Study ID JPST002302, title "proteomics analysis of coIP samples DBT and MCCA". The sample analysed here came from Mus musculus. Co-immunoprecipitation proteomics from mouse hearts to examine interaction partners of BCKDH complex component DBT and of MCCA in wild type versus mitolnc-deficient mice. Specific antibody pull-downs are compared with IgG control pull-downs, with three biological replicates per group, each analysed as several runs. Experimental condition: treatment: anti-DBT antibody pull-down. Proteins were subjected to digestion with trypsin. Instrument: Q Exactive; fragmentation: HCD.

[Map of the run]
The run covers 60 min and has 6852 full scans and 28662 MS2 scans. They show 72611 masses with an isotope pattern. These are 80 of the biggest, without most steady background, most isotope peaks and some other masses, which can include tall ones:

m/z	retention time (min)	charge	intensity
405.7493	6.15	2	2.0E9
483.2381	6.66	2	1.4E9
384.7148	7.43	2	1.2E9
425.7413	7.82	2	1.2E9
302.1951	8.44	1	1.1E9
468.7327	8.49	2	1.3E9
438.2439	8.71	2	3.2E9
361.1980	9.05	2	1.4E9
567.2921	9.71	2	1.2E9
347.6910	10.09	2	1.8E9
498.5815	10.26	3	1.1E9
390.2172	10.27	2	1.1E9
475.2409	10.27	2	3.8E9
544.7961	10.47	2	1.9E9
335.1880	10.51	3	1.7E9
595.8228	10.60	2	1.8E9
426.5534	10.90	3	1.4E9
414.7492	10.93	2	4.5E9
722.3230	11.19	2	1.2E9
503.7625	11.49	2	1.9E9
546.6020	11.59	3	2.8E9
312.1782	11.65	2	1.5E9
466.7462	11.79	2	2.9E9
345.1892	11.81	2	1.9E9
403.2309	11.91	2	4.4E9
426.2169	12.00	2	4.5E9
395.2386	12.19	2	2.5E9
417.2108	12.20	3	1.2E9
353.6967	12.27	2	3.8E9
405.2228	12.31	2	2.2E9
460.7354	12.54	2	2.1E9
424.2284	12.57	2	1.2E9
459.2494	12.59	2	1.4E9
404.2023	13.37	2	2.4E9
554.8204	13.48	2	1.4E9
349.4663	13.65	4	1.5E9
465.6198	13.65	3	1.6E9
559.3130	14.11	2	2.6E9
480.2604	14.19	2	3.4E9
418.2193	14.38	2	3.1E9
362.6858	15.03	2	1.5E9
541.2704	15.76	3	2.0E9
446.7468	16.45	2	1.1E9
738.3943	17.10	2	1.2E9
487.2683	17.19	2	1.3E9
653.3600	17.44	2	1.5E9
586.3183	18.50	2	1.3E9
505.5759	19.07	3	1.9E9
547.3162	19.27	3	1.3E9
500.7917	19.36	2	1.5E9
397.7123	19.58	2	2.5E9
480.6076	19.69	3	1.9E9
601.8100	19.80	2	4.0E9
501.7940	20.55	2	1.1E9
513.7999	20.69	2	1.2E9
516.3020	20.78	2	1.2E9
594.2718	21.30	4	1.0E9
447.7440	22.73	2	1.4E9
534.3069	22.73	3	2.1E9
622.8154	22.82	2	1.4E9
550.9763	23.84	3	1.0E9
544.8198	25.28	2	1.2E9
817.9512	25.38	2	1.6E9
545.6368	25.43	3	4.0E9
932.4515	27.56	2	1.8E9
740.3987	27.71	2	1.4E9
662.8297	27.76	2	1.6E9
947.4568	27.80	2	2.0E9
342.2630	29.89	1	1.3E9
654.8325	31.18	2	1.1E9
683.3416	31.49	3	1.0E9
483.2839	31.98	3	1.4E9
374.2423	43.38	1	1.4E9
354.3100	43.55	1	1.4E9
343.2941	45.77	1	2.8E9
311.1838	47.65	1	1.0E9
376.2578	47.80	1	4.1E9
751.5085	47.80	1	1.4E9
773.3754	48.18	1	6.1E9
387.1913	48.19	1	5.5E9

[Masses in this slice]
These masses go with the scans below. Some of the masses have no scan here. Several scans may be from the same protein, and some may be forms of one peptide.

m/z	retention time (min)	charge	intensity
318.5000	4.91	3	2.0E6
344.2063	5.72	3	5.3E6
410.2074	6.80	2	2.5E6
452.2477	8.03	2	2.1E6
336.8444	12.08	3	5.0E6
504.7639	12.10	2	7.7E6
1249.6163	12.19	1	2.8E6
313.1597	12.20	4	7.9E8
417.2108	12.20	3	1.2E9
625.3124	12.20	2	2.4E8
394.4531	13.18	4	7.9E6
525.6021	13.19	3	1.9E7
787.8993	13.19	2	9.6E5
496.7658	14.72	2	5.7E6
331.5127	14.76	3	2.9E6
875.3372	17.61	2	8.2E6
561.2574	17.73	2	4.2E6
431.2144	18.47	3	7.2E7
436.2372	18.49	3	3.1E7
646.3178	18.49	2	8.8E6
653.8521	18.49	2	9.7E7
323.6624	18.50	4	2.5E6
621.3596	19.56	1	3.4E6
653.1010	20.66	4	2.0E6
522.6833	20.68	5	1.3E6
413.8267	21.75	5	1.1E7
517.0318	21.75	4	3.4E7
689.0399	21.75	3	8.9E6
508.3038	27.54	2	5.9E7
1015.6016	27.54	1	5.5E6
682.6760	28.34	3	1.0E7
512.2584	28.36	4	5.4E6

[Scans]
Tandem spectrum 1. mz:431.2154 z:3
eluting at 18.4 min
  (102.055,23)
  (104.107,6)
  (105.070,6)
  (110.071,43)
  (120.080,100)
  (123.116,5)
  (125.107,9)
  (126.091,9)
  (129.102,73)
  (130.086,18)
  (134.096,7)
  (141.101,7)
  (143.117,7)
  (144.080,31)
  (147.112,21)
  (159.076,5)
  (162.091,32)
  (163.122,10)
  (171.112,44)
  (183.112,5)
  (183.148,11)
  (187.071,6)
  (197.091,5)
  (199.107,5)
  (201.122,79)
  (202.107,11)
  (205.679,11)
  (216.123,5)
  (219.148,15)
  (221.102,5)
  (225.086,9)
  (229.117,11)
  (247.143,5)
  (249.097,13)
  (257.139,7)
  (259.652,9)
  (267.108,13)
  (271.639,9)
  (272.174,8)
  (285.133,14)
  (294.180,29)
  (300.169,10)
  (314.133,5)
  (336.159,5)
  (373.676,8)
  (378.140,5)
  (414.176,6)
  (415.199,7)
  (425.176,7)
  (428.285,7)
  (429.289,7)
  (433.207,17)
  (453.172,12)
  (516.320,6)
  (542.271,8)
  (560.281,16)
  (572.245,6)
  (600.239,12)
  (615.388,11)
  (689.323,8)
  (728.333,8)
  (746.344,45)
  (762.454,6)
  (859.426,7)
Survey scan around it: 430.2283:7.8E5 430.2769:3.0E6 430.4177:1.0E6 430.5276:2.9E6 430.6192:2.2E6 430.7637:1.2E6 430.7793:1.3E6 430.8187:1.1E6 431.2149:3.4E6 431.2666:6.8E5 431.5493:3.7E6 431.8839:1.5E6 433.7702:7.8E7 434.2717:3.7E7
Interpreted peaks: 102.055 Imm-E, 110.071 Imm-H, 120.080 Imm-F, 129.102 y1-H2O, 130.086 y1-NH3, 143.117 internal LG-CO, 147.112 y1, 159.076 internal GE-CO, 162.091 a1, 171.112 internal LG, 187.071 internal GE, 201.122 internal DL-CO, 216.123 y3^2+, 229.117 internal DL, 249.097 internal EH-H2O, 257.139 internal HF-CO, 267.108 internal EH, 271.639 y4-H2O^2+, 285.133 internal HF, 294.180 y2, 300.169 b2-H2O, 336.159 y5-H2O^2+, 373.676 y6^2+, 414.176 internal EHF, 415.199 b3-H2O, 433.207 b3, 453.172 internal GEEH, 542.271 y4-H2O, 560.281 y4, 689.323 y5, 728.333 y6-H2O, 746.344 y6, 859.426 y7
Sequences that fit: {"[Acetyl]-FKDLGEEHFK": "probable, 85%", "FK[Acetyl]DLGEEHFK": "outside chance, 10%"}
The site of the modification is ambiguous.

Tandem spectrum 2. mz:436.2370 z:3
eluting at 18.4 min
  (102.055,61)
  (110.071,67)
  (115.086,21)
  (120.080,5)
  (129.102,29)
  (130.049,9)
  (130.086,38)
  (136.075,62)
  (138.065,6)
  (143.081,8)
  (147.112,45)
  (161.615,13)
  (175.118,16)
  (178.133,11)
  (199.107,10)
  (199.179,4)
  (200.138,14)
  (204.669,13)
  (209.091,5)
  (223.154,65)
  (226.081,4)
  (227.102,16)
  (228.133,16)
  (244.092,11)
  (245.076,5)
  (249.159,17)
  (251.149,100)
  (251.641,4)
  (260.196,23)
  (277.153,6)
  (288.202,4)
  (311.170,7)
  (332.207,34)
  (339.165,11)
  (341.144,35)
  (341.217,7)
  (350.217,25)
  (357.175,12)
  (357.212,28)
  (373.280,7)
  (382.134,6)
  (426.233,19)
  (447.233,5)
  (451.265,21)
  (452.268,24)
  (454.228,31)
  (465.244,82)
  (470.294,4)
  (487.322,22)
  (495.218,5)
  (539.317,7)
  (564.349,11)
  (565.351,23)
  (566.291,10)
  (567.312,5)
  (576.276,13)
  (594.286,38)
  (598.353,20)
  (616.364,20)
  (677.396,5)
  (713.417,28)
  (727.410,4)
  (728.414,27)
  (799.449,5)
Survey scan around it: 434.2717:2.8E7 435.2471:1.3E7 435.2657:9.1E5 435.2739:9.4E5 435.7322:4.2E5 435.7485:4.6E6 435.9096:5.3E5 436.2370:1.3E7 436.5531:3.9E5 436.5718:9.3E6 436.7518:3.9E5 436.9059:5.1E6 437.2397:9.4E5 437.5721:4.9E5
Interpreted peaks: 102.055 Imm-E, 110.071 Imm-H, 129.102 y1-H2O, 130.086 y1-NH3, 147.112 y1, 199.107 internal EP-CO, 200.138 internal NL-CO, 209.091 internal EP-H2O, 223.154 a2, 227.102 internal EP, 228.133 internal NL, 244.092 internal Q[Deamidated]N, 245.076 internal DE, 251.149 b2, 260.196 y2, 332.207 b3-H2O, 341.144 internal PQ[Deamidated]N, 341.217 internal NLI, 350.217 b3, 357.175 internal Q[Deamidated]NL, 357.212 y6^2+, 373.280 y3, 447.233 b4-H2O, 454.228 internal PQ[Deamidated]NL, 465.244 b4, 470.294 y4-NH3, 487.322 y4, 566.291 a5, 567.312 internal PQ[Deamidated]NLI, 576.276 b5-H2O, 594.286 b5, 616.364 y5, 713.417 y6
Sequences that fit: {"HLVDEPQ[Deamidated]NLIK": "probable, 95%"}

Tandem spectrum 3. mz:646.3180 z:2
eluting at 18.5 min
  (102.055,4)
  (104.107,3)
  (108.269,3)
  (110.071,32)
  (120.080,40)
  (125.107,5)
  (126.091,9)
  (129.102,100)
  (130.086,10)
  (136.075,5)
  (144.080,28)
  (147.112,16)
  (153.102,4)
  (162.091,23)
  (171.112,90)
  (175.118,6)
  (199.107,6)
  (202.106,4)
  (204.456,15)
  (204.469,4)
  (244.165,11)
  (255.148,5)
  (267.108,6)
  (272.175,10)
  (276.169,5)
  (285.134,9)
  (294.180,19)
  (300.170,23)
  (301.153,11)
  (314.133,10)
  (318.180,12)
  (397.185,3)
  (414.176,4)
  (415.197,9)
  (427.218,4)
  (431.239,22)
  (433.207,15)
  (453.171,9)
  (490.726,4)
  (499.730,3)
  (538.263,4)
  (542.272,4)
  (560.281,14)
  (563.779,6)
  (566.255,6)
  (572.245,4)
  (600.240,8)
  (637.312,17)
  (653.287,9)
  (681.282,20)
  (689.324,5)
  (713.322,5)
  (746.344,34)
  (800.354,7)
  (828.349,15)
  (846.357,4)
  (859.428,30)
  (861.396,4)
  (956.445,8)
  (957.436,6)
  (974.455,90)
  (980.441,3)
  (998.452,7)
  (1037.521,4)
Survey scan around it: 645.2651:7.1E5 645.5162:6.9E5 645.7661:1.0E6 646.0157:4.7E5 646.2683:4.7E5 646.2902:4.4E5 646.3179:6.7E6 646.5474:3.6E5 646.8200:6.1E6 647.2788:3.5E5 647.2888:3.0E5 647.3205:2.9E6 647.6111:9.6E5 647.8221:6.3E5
The same neutral mass as scan 1, in a different charge state and at about the same time. A modification may sit on another residue here, which would move the fragments between the two sites. Recurring here: scan 1's b3, y1, y2, y4, y5, y6 and y7.
Interpreted peaks: 102.055 Imm-E, 110.071 Imm-H, 120.080 Imm-F, 126.091 Imm-K(ac)-NH3, 129.102 y1-H2O, 130.086 y1-NH3, 147.112 y1, 171.112 internal LG, 267.108 internal EH, 276.169 y2-H2O, 285.134 internal HF, 294.180 y2, 300.170 b2-H2O, 301.153 b2-NH3, 318.180 b2, 414.176 internal EHF, 415.197 b3-H2O, 431.239 y3, 433.207 b3, 453.171 internal GEEH, 490.726 b8-H2O^2+, 499.730 b8^2+, 542.272 y4-H2O, 560.281 y4, 563.779 y9-H2O^2+, 637.312 p-H2O^2+, 689.324 y5, 746.344 y6, 859.428 y7, 861.396 b7, 956.445 y8-H2O, 957.436 y8-NH3, 974.455 y8, 980.441 b8-H2O, 998.452 b8
Sequences that fit: {"FK[Acetyl]DLGEEHFK": "favoured, 75%", "[Acetyl]-FKDLGEEHFK": "outside chance, 20%"}
The site of the modification is ambiguous.

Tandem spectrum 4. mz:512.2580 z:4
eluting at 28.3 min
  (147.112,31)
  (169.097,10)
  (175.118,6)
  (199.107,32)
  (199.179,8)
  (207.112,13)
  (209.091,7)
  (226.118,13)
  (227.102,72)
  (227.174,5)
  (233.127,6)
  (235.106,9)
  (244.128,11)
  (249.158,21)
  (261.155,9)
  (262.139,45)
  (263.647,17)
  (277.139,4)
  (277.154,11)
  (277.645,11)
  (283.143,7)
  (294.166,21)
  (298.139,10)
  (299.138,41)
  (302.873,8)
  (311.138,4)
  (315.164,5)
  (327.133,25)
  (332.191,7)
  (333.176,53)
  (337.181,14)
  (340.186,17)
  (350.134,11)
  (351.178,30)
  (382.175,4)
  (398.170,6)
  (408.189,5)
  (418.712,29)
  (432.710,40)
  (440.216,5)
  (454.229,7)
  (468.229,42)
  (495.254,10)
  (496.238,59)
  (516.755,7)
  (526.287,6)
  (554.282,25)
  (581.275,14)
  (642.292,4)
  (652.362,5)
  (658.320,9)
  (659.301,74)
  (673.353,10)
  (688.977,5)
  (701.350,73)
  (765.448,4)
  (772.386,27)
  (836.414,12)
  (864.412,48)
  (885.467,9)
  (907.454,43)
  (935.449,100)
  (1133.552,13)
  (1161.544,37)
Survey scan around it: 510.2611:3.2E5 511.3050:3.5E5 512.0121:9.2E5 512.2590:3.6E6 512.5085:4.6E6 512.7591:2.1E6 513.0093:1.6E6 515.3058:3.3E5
Interpreted peaks: 147.112 y1, 169.097 internal AP, 199.107 internal PE-CO, 199.179 internal LL-CO, 207.112 internal YA-CO, 209.091 internal PE-H2O, 227.102 internal PE, 227.174 internal LL, 235.106 internal YA, 244.128 y2-H2O, 249.158 internal LY-CO, 262.139 y2, 277.139 b2-NH3, 277.154 internal LY, 277.645 b4^2+, 283.143 internal YF-CO, 294.166 b2, 298.139 internal APE, 299.138 internal YY-CO, 311.138 internal YF, 315.164 y3-H2O, 327.133 internal YY, 333.176 y3, 340.186 internal PEL, 350.134 internal YAN[Deamidated], 351.178 b5^2+, 382.175 internal FYA, 398.170 internal YYA, 408.189 internal PYF, 432.710 b6^2+, 440.216 internal LYY, 468.229 b7^2+, 496.238 y4, 516.755 b8^2+, 526.287 a4, 554.282 b4, 581.275 b9^2+, 642.292 internal PYFYA, 659.301 y5, 673.353 a5, 701.350 b5, 772.386 y6, 836.414 a6, 864.412 b6, 885.467 y7, 907.454 a7, 935.449 b7, 1133.552 a9, 1161.544 b9
Sequences that fit: {"RHPYFYAPELLYYAN[Deamidated]K": "secure, 98%"}

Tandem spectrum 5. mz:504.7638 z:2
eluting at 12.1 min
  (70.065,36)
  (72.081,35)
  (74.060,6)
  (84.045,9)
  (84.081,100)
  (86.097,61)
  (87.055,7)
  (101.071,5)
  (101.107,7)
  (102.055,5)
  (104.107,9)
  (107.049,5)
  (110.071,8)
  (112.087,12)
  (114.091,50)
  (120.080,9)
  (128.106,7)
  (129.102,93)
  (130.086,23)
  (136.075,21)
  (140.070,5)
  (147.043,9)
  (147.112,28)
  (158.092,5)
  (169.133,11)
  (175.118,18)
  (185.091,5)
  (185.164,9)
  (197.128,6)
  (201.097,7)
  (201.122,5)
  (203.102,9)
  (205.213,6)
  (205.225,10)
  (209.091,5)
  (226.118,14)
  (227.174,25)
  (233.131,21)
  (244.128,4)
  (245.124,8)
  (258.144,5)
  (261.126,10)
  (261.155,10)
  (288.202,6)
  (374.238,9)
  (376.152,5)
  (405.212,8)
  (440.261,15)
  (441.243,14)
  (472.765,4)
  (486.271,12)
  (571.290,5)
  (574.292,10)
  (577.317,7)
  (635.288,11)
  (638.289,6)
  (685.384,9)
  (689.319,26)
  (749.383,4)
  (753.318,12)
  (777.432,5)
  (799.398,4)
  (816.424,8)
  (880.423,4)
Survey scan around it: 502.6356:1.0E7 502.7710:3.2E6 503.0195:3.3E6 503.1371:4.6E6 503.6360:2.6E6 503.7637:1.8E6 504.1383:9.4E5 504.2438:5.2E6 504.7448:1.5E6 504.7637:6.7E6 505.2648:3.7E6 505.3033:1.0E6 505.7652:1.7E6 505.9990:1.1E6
Interpreted peaks: 84.081 Imm-K-NH3, 86.097 Imm-L/I, 87.055 Imm-N, 101.107 a1, 129.102 y1-H2O, 130.086 y1-NH3, 147.112 y1, 244.128 y2-NH3, 261.155 y2, 374.238 y3, 472.765 p-CH4SO^2+, 571.290 b5-CH4SO, 635.288 b5, 685.384 y6-CH4SO, 749.383 y6, 816.424 y7-CH4SO, 880.423 y7
Sequences that fit: {"KMM[Oxidation]LDLNK": "probable, 95%"}

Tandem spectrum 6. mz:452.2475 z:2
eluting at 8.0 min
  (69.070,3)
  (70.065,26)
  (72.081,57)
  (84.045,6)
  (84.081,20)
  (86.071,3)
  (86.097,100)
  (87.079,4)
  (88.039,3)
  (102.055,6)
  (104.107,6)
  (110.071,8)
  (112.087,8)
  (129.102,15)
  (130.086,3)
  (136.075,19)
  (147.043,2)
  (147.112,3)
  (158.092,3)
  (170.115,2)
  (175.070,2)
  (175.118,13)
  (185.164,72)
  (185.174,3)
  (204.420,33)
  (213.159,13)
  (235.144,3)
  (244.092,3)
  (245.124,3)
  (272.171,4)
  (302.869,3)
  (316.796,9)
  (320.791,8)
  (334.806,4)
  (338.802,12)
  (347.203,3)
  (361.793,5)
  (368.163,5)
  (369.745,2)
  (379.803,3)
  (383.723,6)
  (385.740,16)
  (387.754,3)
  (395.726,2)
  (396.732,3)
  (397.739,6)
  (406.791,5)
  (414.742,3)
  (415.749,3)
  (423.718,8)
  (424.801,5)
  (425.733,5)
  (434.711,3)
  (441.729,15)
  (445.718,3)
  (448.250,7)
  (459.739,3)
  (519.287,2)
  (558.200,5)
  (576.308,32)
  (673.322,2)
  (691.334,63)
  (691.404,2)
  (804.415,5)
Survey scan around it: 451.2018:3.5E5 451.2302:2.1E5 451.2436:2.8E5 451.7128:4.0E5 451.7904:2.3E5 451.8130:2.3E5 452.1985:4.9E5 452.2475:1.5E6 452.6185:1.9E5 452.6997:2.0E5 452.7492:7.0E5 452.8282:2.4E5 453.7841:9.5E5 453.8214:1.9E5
Interpreted peaks: 72.081 Imm-V, 84.045 Imm-E-H2O, 84.081 Imm-K-NH3, 86.097 Imm-L/I, 88.039 Imm-D, 102.055 Imm-E, 112.087 Imm-R-NH3, 158.092 y1-NH3, 175.118 y1, 185.164 a2, 213.159 b2, 245.124 y2-NH3, 576.308 y5, 673.322 y6-H2O, 691.334 y6, 804.415 y7
Sequences that fit: {"VLDEKGSR": "uncertain, 60%"}

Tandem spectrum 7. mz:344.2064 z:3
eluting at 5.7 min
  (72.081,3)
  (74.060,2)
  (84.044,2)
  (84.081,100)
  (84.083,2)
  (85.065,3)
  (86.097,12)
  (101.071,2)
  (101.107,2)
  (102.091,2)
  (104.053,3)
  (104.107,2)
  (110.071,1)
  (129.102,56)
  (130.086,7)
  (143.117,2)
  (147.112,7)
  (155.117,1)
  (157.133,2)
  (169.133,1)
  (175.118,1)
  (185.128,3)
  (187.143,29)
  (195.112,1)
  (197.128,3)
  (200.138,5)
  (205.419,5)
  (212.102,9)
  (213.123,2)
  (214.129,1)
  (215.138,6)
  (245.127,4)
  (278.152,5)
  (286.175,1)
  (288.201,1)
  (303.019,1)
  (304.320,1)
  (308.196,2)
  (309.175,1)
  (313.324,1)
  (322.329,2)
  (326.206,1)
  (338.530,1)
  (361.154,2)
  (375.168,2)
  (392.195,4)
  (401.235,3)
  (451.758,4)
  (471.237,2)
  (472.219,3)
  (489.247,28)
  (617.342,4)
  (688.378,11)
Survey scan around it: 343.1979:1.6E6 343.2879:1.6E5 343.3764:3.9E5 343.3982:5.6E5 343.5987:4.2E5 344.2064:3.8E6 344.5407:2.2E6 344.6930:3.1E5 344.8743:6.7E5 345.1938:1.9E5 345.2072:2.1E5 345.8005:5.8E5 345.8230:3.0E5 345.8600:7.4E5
Interpreted peaks: 74.060 y1^2+, 84.081 Imm-K-NH3, 86.097 Imm-L/I, 101.107 a1, 104.053 Imm-M, 129.102 y1-H2O, 130.086 y1-NH3, 147.112 y1, 213.123 b2-NH3, 245.127 y4^2+, 278.152 y2, 286.175 internal TLA, 309.175 y5^2+, 326.206 b3-NH3, 338.530 p-NH3^3+, 375.168 y3-NH3, 392.195 y3, 401.235 y7^2+, 451.758 y8^2+, 471.237 y4-H2O, 472.219 y4-NH3, 489.247 y4, 617.342 y5, 688.378 y6
Sequences that fit: {"KTLAKPNMK": "secure, 99%"}

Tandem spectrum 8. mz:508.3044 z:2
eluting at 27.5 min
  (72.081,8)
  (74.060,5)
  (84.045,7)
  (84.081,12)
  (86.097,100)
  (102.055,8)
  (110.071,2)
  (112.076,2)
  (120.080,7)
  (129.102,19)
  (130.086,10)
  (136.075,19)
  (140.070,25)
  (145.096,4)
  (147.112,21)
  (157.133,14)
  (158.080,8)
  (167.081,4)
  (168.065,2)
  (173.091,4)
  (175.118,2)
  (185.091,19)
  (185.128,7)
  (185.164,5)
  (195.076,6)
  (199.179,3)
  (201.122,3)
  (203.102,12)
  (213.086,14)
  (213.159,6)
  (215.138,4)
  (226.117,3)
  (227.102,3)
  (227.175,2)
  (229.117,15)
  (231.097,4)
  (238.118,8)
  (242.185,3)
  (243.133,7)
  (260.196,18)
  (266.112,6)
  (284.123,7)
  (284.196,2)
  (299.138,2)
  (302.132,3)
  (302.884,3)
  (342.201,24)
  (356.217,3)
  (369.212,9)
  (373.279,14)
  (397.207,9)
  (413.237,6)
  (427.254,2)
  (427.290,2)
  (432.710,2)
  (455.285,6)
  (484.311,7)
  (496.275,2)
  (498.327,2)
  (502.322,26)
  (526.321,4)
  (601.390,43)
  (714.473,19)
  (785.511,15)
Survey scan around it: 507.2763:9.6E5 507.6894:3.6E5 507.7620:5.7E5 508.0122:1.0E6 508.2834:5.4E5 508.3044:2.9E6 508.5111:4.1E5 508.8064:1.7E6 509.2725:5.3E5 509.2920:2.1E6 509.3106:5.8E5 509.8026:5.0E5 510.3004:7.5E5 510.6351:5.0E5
Interpreted peaks: 72.081 Imm-V, 74.060 Imm-T, 84.045 Imm-E-H2O, 84.081 Imm-K-NH3, 86.097 Imm-L/I, 102.055 a1, 129.102 y1-H2O, 130.086 y1-NH3, 145.096 internal TA-CO, 147.112 y1, 157.133 internal AL-CO, 173.091 internal TA, 185.128 internal AL, 185.164 internal LV-CO, 199.179 internal LL-CO, 201.122 internal VE-CO, 203.102 a2, 213.086 b2-H2O, 213.159 internal LV, 215.138 internal EL-CO, 227.175 internal LL, 229.117 internal VE, 231.097 b2, 242.185 y2-H2O, 243.133 internal EL, 260.196 y2, 284.123 b3-H2O, 284.196 internal ALV, 302.132 b3, 342.201 internal LVE, 356.217 internal ELL, 373.279 y3, 397.207 b4-H2O, 413.237 internal ALVE, 455.285 internal LVEL, 484.311 y4-H2O, 496.275 b5-H2O, 502.322 y4, 601.390 y5, 714.473 y6, 785.511 y7
Sequences that fit: {"Q[Deamidated]TALVELLK": "secure, 99%"}

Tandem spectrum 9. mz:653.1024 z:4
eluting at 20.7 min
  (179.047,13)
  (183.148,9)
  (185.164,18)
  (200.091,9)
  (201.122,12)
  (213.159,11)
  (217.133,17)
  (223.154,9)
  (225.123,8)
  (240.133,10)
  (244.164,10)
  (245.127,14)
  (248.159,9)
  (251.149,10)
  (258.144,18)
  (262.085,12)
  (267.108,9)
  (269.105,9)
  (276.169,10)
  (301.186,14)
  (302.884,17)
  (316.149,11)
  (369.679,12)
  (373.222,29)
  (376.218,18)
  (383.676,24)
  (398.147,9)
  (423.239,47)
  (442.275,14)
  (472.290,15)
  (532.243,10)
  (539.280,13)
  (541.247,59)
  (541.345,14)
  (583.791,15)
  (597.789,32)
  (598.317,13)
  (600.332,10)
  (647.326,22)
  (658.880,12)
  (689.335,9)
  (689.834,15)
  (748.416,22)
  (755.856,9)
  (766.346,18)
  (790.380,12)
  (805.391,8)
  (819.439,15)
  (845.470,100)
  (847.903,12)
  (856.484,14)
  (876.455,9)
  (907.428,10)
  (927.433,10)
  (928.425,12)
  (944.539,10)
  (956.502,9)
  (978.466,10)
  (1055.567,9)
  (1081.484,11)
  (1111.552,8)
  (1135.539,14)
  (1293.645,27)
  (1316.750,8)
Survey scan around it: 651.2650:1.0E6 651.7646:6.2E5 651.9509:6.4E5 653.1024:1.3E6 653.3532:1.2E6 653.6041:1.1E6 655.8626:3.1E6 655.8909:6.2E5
Interpreted peaks: 185.164 internal IV-CO, 201.122 internal LS, 213.159 internal IV, 217.133 internal PF-CO, 223.154 internal HL-CO, 245.127 internal PF, 248.159 y2, 251.149 internal HL, 276.169 internal FK, 316.149 internal LSD, 373.222 internal PFK, 383.676 b7^2+, 423.239 y8^2+, 472.290 internal VPFK, 532.243 b10-H2O^2+, 541.247 b10^2+, 597.789 b11^2+, 598.317 internal PGKDTV, 647.326 b12^2+, 658.880 y12^2+, 748.416 y7, 766.346 b7, 845.470 y8, 944.539 y9, 1081.484 b10, 1293.645 b12, 1316.750 y12
Sequences that fit: {"KAQDEGHLSDIVPFKVPGKDTVTK": "probable, 90%"}

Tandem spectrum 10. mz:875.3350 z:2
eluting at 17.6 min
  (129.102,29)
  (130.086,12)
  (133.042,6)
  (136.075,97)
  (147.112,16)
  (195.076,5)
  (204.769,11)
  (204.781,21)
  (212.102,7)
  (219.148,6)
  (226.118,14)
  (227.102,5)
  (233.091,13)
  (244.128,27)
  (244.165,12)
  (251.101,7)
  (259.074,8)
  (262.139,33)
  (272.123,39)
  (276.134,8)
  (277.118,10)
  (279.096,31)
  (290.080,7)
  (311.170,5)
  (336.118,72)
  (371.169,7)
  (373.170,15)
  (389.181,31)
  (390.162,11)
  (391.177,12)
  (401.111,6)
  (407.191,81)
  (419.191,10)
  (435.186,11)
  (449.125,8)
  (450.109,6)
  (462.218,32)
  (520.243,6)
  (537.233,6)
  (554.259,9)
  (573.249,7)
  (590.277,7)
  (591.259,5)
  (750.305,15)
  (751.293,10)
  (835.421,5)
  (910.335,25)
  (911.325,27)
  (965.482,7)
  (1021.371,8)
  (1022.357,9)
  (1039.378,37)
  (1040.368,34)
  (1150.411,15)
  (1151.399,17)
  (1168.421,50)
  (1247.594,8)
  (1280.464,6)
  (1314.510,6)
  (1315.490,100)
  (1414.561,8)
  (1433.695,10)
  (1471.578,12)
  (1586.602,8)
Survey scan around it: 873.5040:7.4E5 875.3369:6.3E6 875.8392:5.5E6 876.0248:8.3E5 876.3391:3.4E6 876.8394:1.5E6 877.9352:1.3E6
Interpreted peaks: 129.102 y1-H2O, 130.086 y1-NH3, 133.042 Imm-C(cam), 136.075 Imm-Y, 147.112 y1, 244.128 y2-H2O, 251.101 a2, 262.139 y2, 272.123 internal N[Deamidated]GV, 277.118 internal FQ[Deamidated], 279.096 b2, 290.080 internal EC[Carbamidomethyl], 336.118 b3, 373.170 y3-H2O, 391.177 y3, 407.191 a4, 419.191 internal N[Deamidated]GVF, 435.186 b4, 449.125 internal C[Carbamidomethyl]C[Carbamidomethyl]Q, 450.109 internal EC[Carbamidomethyl]C[Carbamidomethyl], 462.218 y4, 573.249 y5-NH3, 590.277 y5, 750.305 y6, 910.335 y7, 1021.371 y8-H2O, 1022.357 y8-NH3, 1039.378 y8, 1150.411 y9-H2O, 1151.399 y9-NH3, 1168.421 y9, 1315.490 y10, 1414.561 y11, 1471.578 y12, 1586.602 y13
Sequences that fit: {"YN[Deamidated]GVFQ[Deamidated]EC[Carbamidomethyl]C[Carbamidomethyl]QAEDK": "probable, 90%", "YN[Deamidated]GVFQEC[Carbamidomethyl]C[Carbamidomethyl]Q[Deamidated]AEDK": "outside chance, 5%"}
The site of the modification is ambiguous.

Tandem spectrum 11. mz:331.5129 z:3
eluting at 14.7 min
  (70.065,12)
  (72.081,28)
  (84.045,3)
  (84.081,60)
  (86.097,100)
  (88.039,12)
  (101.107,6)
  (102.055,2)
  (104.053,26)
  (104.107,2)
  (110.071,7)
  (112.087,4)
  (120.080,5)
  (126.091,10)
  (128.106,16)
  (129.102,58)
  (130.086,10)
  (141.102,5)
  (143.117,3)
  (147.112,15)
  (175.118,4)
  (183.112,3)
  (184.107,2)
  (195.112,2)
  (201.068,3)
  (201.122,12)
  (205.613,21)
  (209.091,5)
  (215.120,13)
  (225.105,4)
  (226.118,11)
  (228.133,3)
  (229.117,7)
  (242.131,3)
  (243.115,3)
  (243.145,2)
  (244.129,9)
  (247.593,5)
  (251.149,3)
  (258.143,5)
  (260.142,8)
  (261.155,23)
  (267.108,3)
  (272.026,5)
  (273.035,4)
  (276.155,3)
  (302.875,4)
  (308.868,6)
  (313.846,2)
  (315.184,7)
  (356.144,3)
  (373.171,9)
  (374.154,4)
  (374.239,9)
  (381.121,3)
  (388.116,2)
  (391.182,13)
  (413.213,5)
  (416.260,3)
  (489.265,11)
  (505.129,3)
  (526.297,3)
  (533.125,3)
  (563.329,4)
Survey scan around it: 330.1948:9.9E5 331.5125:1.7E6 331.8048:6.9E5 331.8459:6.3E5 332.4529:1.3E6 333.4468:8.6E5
Against scan 5, the neutral mass is about 16.00 Da lighter. Shared peaks include scan 5's y1, y2 and y3.
Interpreted peaks: 84.081 Imm-K-NH3, 86.097 Imm-L/I, 88.039 Imm-D, 101.107 a1, 104.053 Imm-M, 129.102 y1-H2O, 130.086 y1-NH3, 147.112 y1, 242.131 b2-H2O, 243.115 b2-NH3, 243.145 y2-H2O, 244.129 y2-NH3, 260.142 b2, 261.155 y2, 373.171 b3-H2O, 374.154 b3-NH3, 374.239 y3, 391.182 b3, 489.265 y4
Sequences that fit: {"KMMLDLNK": "secure, 99%"}

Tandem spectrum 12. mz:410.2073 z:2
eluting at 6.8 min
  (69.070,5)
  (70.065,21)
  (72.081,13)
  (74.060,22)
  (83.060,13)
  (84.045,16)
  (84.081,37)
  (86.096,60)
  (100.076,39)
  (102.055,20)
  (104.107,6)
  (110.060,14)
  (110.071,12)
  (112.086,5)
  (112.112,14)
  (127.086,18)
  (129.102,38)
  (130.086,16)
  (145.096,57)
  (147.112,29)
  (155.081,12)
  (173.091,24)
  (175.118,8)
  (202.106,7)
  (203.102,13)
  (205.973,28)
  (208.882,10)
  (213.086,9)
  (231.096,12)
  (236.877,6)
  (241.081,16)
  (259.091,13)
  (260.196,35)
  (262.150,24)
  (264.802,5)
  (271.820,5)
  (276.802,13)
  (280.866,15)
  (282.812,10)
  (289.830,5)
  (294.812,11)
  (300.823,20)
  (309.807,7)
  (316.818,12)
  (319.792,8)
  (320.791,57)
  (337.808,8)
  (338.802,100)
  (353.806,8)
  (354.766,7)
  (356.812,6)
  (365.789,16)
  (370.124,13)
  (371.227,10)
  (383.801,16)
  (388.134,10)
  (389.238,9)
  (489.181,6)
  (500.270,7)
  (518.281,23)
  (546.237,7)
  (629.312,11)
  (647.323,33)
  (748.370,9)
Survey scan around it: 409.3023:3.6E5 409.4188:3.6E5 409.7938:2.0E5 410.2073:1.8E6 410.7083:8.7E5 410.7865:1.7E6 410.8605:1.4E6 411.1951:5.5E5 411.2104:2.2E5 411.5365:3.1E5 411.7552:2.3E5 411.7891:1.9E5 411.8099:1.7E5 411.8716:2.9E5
Interpreted peaks: 74.060 Imm-T, 84.045 Imm-E-H2O, 84.081 Imm-K-NH3, 86.096 Imm-L/I, 102.055 Imm-E, 129.102 y1-H2O, 130.086 y1-NH3, 145.096 a2, 147.112 y1, 155.081 b2-H2O, 173.091 b2, 260.196 y2, 370.124 internal EEQ[Deamidated]-H2O, 371.227 y3-H2O, 388.134 internal EEQ[Deamidated], 389.238 y3, 489.181 internal TEEQ[Deamidated], 500.270 y4-H2O, 518.281 y4, 629.312 y5-H2O, 647.323 y5, 748.370 y6
Sequences that fit: {"ATEEQ[Deamidated]LK": "secure, 99%"}

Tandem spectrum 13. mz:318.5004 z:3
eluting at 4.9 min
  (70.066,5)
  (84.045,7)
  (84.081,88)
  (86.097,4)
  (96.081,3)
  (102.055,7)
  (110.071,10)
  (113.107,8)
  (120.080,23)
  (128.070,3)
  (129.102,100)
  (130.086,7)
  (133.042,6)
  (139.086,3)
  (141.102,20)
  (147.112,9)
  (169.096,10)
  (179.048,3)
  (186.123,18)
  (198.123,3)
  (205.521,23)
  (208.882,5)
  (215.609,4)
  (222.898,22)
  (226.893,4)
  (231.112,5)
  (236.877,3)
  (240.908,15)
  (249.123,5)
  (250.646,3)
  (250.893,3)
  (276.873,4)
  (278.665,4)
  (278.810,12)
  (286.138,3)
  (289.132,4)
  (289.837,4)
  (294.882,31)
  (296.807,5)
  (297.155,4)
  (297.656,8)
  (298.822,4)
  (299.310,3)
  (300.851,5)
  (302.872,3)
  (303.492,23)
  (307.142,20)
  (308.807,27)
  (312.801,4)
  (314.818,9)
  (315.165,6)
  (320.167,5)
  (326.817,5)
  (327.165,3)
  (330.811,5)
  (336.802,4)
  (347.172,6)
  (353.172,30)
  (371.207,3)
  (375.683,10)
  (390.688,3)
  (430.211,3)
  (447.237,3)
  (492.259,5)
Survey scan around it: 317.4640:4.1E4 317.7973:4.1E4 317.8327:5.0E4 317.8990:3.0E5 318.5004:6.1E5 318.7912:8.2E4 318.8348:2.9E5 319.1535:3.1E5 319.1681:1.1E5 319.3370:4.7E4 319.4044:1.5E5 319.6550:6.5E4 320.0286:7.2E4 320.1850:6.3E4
Interpreted peaks: 84.045 Imm-E-H2O, 84.081 Imm-K-NH3, 102.055 Imm-E, 120.080 Imm-F, 129.102 y1-H2O, 130.086 y1-NH3, 133.042 Imm-C(cam), 147.112 y1, 169.096 b2-NH3, 186.123 b2, 289.132 y2-H2O, 297.155 b3-H2O, 307.142 y2, 315.165 b3, 320.167 y4^2+, 375.683 y5-H2O^2+, 492.259 y3
Sequences that fit: {"GKEFK[Carbamidomethyl]C[Carbamidomethyl]K": "probable, 90%"}

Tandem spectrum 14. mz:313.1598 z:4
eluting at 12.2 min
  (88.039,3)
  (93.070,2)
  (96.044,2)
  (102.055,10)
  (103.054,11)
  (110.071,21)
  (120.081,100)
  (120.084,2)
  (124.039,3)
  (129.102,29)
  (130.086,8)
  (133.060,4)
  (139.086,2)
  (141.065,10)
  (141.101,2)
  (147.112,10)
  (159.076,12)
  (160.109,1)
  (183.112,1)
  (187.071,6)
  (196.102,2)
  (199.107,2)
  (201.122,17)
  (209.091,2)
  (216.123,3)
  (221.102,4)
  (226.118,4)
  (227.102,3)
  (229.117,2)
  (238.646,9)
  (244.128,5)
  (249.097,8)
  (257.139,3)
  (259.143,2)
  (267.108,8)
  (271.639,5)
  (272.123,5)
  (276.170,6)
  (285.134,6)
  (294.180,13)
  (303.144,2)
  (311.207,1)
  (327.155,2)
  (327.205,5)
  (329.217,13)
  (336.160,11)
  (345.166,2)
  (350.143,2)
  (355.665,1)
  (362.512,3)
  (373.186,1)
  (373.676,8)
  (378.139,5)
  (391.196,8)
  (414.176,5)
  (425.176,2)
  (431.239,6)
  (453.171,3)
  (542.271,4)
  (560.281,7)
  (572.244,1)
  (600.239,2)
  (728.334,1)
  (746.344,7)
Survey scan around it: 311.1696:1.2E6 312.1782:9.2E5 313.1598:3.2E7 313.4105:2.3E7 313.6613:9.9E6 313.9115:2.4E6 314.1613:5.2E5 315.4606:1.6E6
Against scan 1, the neutral mass is about 42.01 Da lighter. Shared peaks include scan 1's y1, y2, y3^2+, y4, y6 and y6^2+. Moved by the same mass: that scan's b3 to 391.196.
Interpreted peaks: 88.039 Imm-D, 102.055 Imm-E, 110.071 Imm-H, 120.081 Imm-F, 129.102 y1-H2O, 130.086 y1-NH3, 147.112 y1, 159.076 internal GE-CO, 187.071 internal GE, 196.102 b3^2+, 201.122 internal DL-CO, 216.123 y3^2+, 229.117 internal DL, 244.128 b4-NH3^2+, 249.097 internal EH-H2O, 257.139 internal HF-CO, 259.143 b2-NH3, 267.108 internal EH, 271.639 y4-H2O^2+, 276.170 b2, 285.134 internal HF, 294.180 y2, 336.160 y5-H2O^2+, 345.166 y5^2+, 373.186 b3-H2O, 373.676 y6^2+, 391.196 b3, 414.176 internal EHF, 431.239 y3, 453.171 internal GEEH, 542.271 y4-H2O, 560.281 y4, 728.334 y6-H2O, 746.344 y6
Sequences that fit: {"FKDLGEEHFK": "secure, 99%"}

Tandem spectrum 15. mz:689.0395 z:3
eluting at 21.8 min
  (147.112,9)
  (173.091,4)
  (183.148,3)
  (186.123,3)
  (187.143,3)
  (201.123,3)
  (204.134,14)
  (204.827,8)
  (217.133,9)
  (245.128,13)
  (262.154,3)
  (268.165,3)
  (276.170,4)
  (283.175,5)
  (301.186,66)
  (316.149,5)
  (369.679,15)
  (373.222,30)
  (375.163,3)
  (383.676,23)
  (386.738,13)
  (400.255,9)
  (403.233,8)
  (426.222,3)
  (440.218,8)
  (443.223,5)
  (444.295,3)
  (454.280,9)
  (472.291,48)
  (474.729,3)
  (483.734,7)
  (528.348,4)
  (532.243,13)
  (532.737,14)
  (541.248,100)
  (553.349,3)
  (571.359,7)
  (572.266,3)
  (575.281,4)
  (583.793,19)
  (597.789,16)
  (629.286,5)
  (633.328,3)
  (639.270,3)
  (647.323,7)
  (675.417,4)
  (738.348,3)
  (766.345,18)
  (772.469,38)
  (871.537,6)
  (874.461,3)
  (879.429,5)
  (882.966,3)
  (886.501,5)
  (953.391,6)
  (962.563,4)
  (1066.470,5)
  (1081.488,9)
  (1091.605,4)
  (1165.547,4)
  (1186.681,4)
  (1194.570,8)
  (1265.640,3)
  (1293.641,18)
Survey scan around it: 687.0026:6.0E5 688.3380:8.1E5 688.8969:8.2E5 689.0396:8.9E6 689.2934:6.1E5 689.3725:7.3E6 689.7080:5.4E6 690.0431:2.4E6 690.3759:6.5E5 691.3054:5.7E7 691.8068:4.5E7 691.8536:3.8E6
Relative to scan 9, this peptide measures about 544.28 Da lighter. The peaks in common include scan 9's b7, b7^2+, b10, b10^2+, b11^2+, b12 and b12^2+. Shifted by that mass, divided by the ion's charge: scan 9's y7 to 204.134 (y2 here), y8 to 301.186 (y3 here), y9 to 400.255 (y4 here), y12 to 772.469 (y7 here), y12^2+ to 386.738 (y7^2+ here).
Interpreted peaks: 147.112 y1, 186.123 y2-H2O, 201.123 internal LS, 204.134 y2, 217.133 internal PF-CO, 245.128 internal PF, 276.170 internal FK, 283.175 y3-H2O, 301.186 y3, 316.149 internal LSD, 373.222 internal PFK, 375.163 b7-NH3^2+, 383.676 b7^2+, 386.738 y7^2+, 400.255 y4, 440.218 b8^2+, 443.223 b4, 472.291 internal VPFK, 474.729 b9-H2O^2+, 483.734 b9^2+, 528.348 y5, 532.243 b10-H2O^2+, 532.737 b10-NH3^2+, 541.248 b10^2+, 572.266 b5, 597.789 b11^2+, 629.286 b6, 647.323 b12^2+, 675.417 y6, 738.348 a7, 766.345 b7, 772.469 y7, 871.537 y8, 879.429 b8, 882.966 b16^2+, 1081.488 b10, 1186.681 y11, 1194.570 b11, 1265.640 a12, 1293.641 b12
Sequences that fit: {"KAQDEGHLSDIVPFKVPGK": "secure, 99%"}

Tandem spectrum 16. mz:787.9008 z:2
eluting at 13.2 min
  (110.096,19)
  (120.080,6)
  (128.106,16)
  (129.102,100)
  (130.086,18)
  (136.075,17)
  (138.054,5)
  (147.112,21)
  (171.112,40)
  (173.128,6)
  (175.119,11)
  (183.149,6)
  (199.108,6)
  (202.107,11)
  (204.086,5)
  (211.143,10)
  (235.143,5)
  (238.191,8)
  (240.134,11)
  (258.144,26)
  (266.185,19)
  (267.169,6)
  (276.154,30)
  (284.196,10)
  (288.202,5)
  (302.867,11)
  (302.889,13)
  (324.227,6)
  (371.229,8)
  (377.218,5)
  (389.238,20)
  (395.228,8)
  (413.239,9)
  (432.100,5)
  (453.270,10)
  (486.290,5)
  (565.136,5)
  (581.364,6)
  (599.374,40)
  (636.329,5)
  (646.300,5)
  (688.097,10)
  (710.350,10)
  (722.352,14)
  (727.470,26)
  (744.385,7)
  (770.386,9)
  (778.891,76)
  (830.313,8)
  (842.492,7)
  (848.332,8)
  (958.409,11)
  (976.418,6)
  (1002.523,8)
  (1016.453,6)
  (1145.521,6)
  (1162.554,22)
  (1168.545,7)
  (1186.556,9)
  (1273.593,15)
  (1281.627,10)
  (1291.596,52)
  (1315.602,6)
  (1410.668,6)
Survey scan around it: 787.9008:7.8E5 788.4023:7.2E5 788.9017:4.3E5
Interpreted peaks: 128.106 a1, 129.102 y1-H2O, 130.086 y1-NH3, 147.112 y1, 183.149 internal PL-CO, 211.143 internal PL, 258.144 y2-H2O, 266.185 b2-H2O, 267.169 b2-NH3, 276.154 y2, 284.196 b2, 324.227 internal PLL, 371.229 y3-H2O, 389.238 y3, 395.228 b3-H2O, 413.239 b3, 453.270 internal PLLE, 565.136 internal EC[Carbamidomethyl]C[Carbamidomethyl]D, 581.364 y5-H2O, 599.374 y5, 646.300 y10^2+, 710.350 y11^2+, 727.470 y6, 778.891 p-H2O^2+, 830.313 b6-H2O, 842.492 y7, 848.332 b6, 958.409 b7-H2O, 976.418 b7, 1002.523 y8, 1145.521 y9-NH3, 1162.554 y9, 1168.545 b9-H2O, 1186.556 b9, 1273.593 y10-H2O, 1281.627 b10-H2O, 1291.596 y10, 1410.668 b11-H2O
Sequences that fit: {"[Acetyl]-LKEC[Carbamidomethyl]C[Carbamidomethyl]DKPLLEK": "probable, 95%"}

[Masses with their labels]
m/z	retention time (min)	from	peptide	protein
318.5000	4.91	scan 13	GKEFK[Carbamidomethyl]C[Carbamidomethyl]K	-
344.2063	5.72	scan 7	KTLAKPNMK	Hadhb
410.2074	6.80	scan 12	ATEEQ[Deamidated]LK	ALB of Bos taurus (or a close relative), a contaminant
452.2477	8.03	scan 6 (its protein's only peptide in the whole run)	VLDEKGSR (uncertain)	Ctbp2, if the peptide is right (rests on one peptide)
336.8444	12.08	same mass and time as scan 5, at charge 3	KMM[Oxidation]LDLNK	Hadhb
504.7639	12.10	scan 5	KMM[Oxidation]LDLNK	Hadhb
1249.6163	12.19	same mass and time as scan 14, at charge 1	FKDLGEEHFK	ALB of Bos taurus, a contaminant
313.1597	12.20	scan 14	FKDLGEEHFK	ALB of Bos taurus, a contaminant
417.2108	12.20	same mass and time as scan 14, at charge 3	FKDLGEEHFK	ALB of Bos taurus, a contaminant
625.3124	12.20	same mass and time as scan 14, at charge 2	FKDLGEEHFK	ALB of Bos taurus, a contaminant
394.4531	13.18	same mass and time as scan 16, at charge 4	[Acetyl]-LKEC[Carbamidomethyl]C[Carbamidomethyl]DKPLLEK	ALB of Bos taurus, a contaminant
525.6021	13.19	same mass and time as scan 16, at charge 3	[Acetyl]-LKEC[Carbamidomethyl]C[Carbamidomethyl]DKPLLEK	ALB of Bos taurus, a contaminant
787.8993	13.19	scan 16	[Acetyl]-LKEC[Carbamidomethyl]C[Carbamidomethyl]DKPLLEK	ALB of Bos taurus, a contaminant
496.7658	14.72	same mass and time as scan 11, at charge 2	KMMLDLNK	Hadhb
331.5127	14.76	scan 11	KMMLDLNK	Hadhb
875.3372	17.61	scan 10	YN[Deamidated]GVFQ[Deamidated]EC[Carbamidomethyl]C[Carbamidomethyl]QAEDK (site uncertain)	ALB of Bos taurus, a contaminant
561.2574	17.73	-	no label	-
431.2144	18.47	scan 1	[Acetyl]-FKDLGEEHFK (site uncertain)	ALB of Bos taurus, a contaminant
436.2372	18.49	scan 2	HLVDEPQ[Deamidated]NLIK	ALB of Bos taurus, a contaminant
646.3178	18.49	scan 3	FK[Acetyl]DLGEEHFK (site uncertain)	ALB of Bos taurus, a contaminant
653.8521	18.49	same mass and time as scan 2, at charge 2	HLVDEPQ[Deamidated]NLIK	ALB of Bos taurus, a contaminant
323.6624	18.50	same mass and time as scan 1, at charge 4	[Acetyl]-FKDLGEEHFK (site uncertain)	ALB of Bos taurus, a contaminant
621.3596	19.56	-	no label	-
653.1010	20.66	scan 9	KAQDEGHLSDIVPFKVPGKDTVTK	Hadhb
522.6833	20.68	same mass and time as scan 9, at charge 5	KAQDEGHLSDIVPFKVPGKDTVTK	Hadhb
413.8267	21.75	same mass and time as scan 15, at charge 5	KAQDEGHLSDIVPFKVPGK	Hadhb
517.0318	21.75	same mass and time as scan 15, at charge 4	KAQDEGHLSDIVPFKVPGK	Hadhb
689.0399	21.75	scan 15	KAQDEGHLSDIVPFKVPGK	Hadhb
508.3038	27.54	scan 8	Q[Deamidated]TALVELLK	ALB of Bos taurus, a contaminant
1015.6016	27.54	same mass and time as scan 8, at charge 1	Q[Deamidated]TALVELLK	ALB of Bos taurus, a contaminant
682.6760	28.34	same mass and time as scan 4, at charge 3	RHPYFYAPELLYYAN[Deamidated]K	ALB of Bos taurus, a contaminant
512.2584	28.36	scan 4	RHPYFYAPELLYYAN[Deamidated]K	ALB of Bos taurus, a contaminant

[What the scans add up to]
- Scans 1, 2, 3, 4, 8, 10, 12, 14 and 16: 7 peptides of Albumin (ALB, P02769, Bos taurus), a common contaminant. These scans cover residues 35-44, 168-197, 298-309, 402-412, 549-557 and 562-568 of its 607 residues. 1 of the peptides could also come from a close relative.
- Scans 5, 7, 9, 11 and 15: 4 peptides of Trifunctional enzyme subunit beta, mitochondrial (Hadhb, Q99JY0). These scans cover residues 45-53, 182-189 and 255-278 of its 475 residues.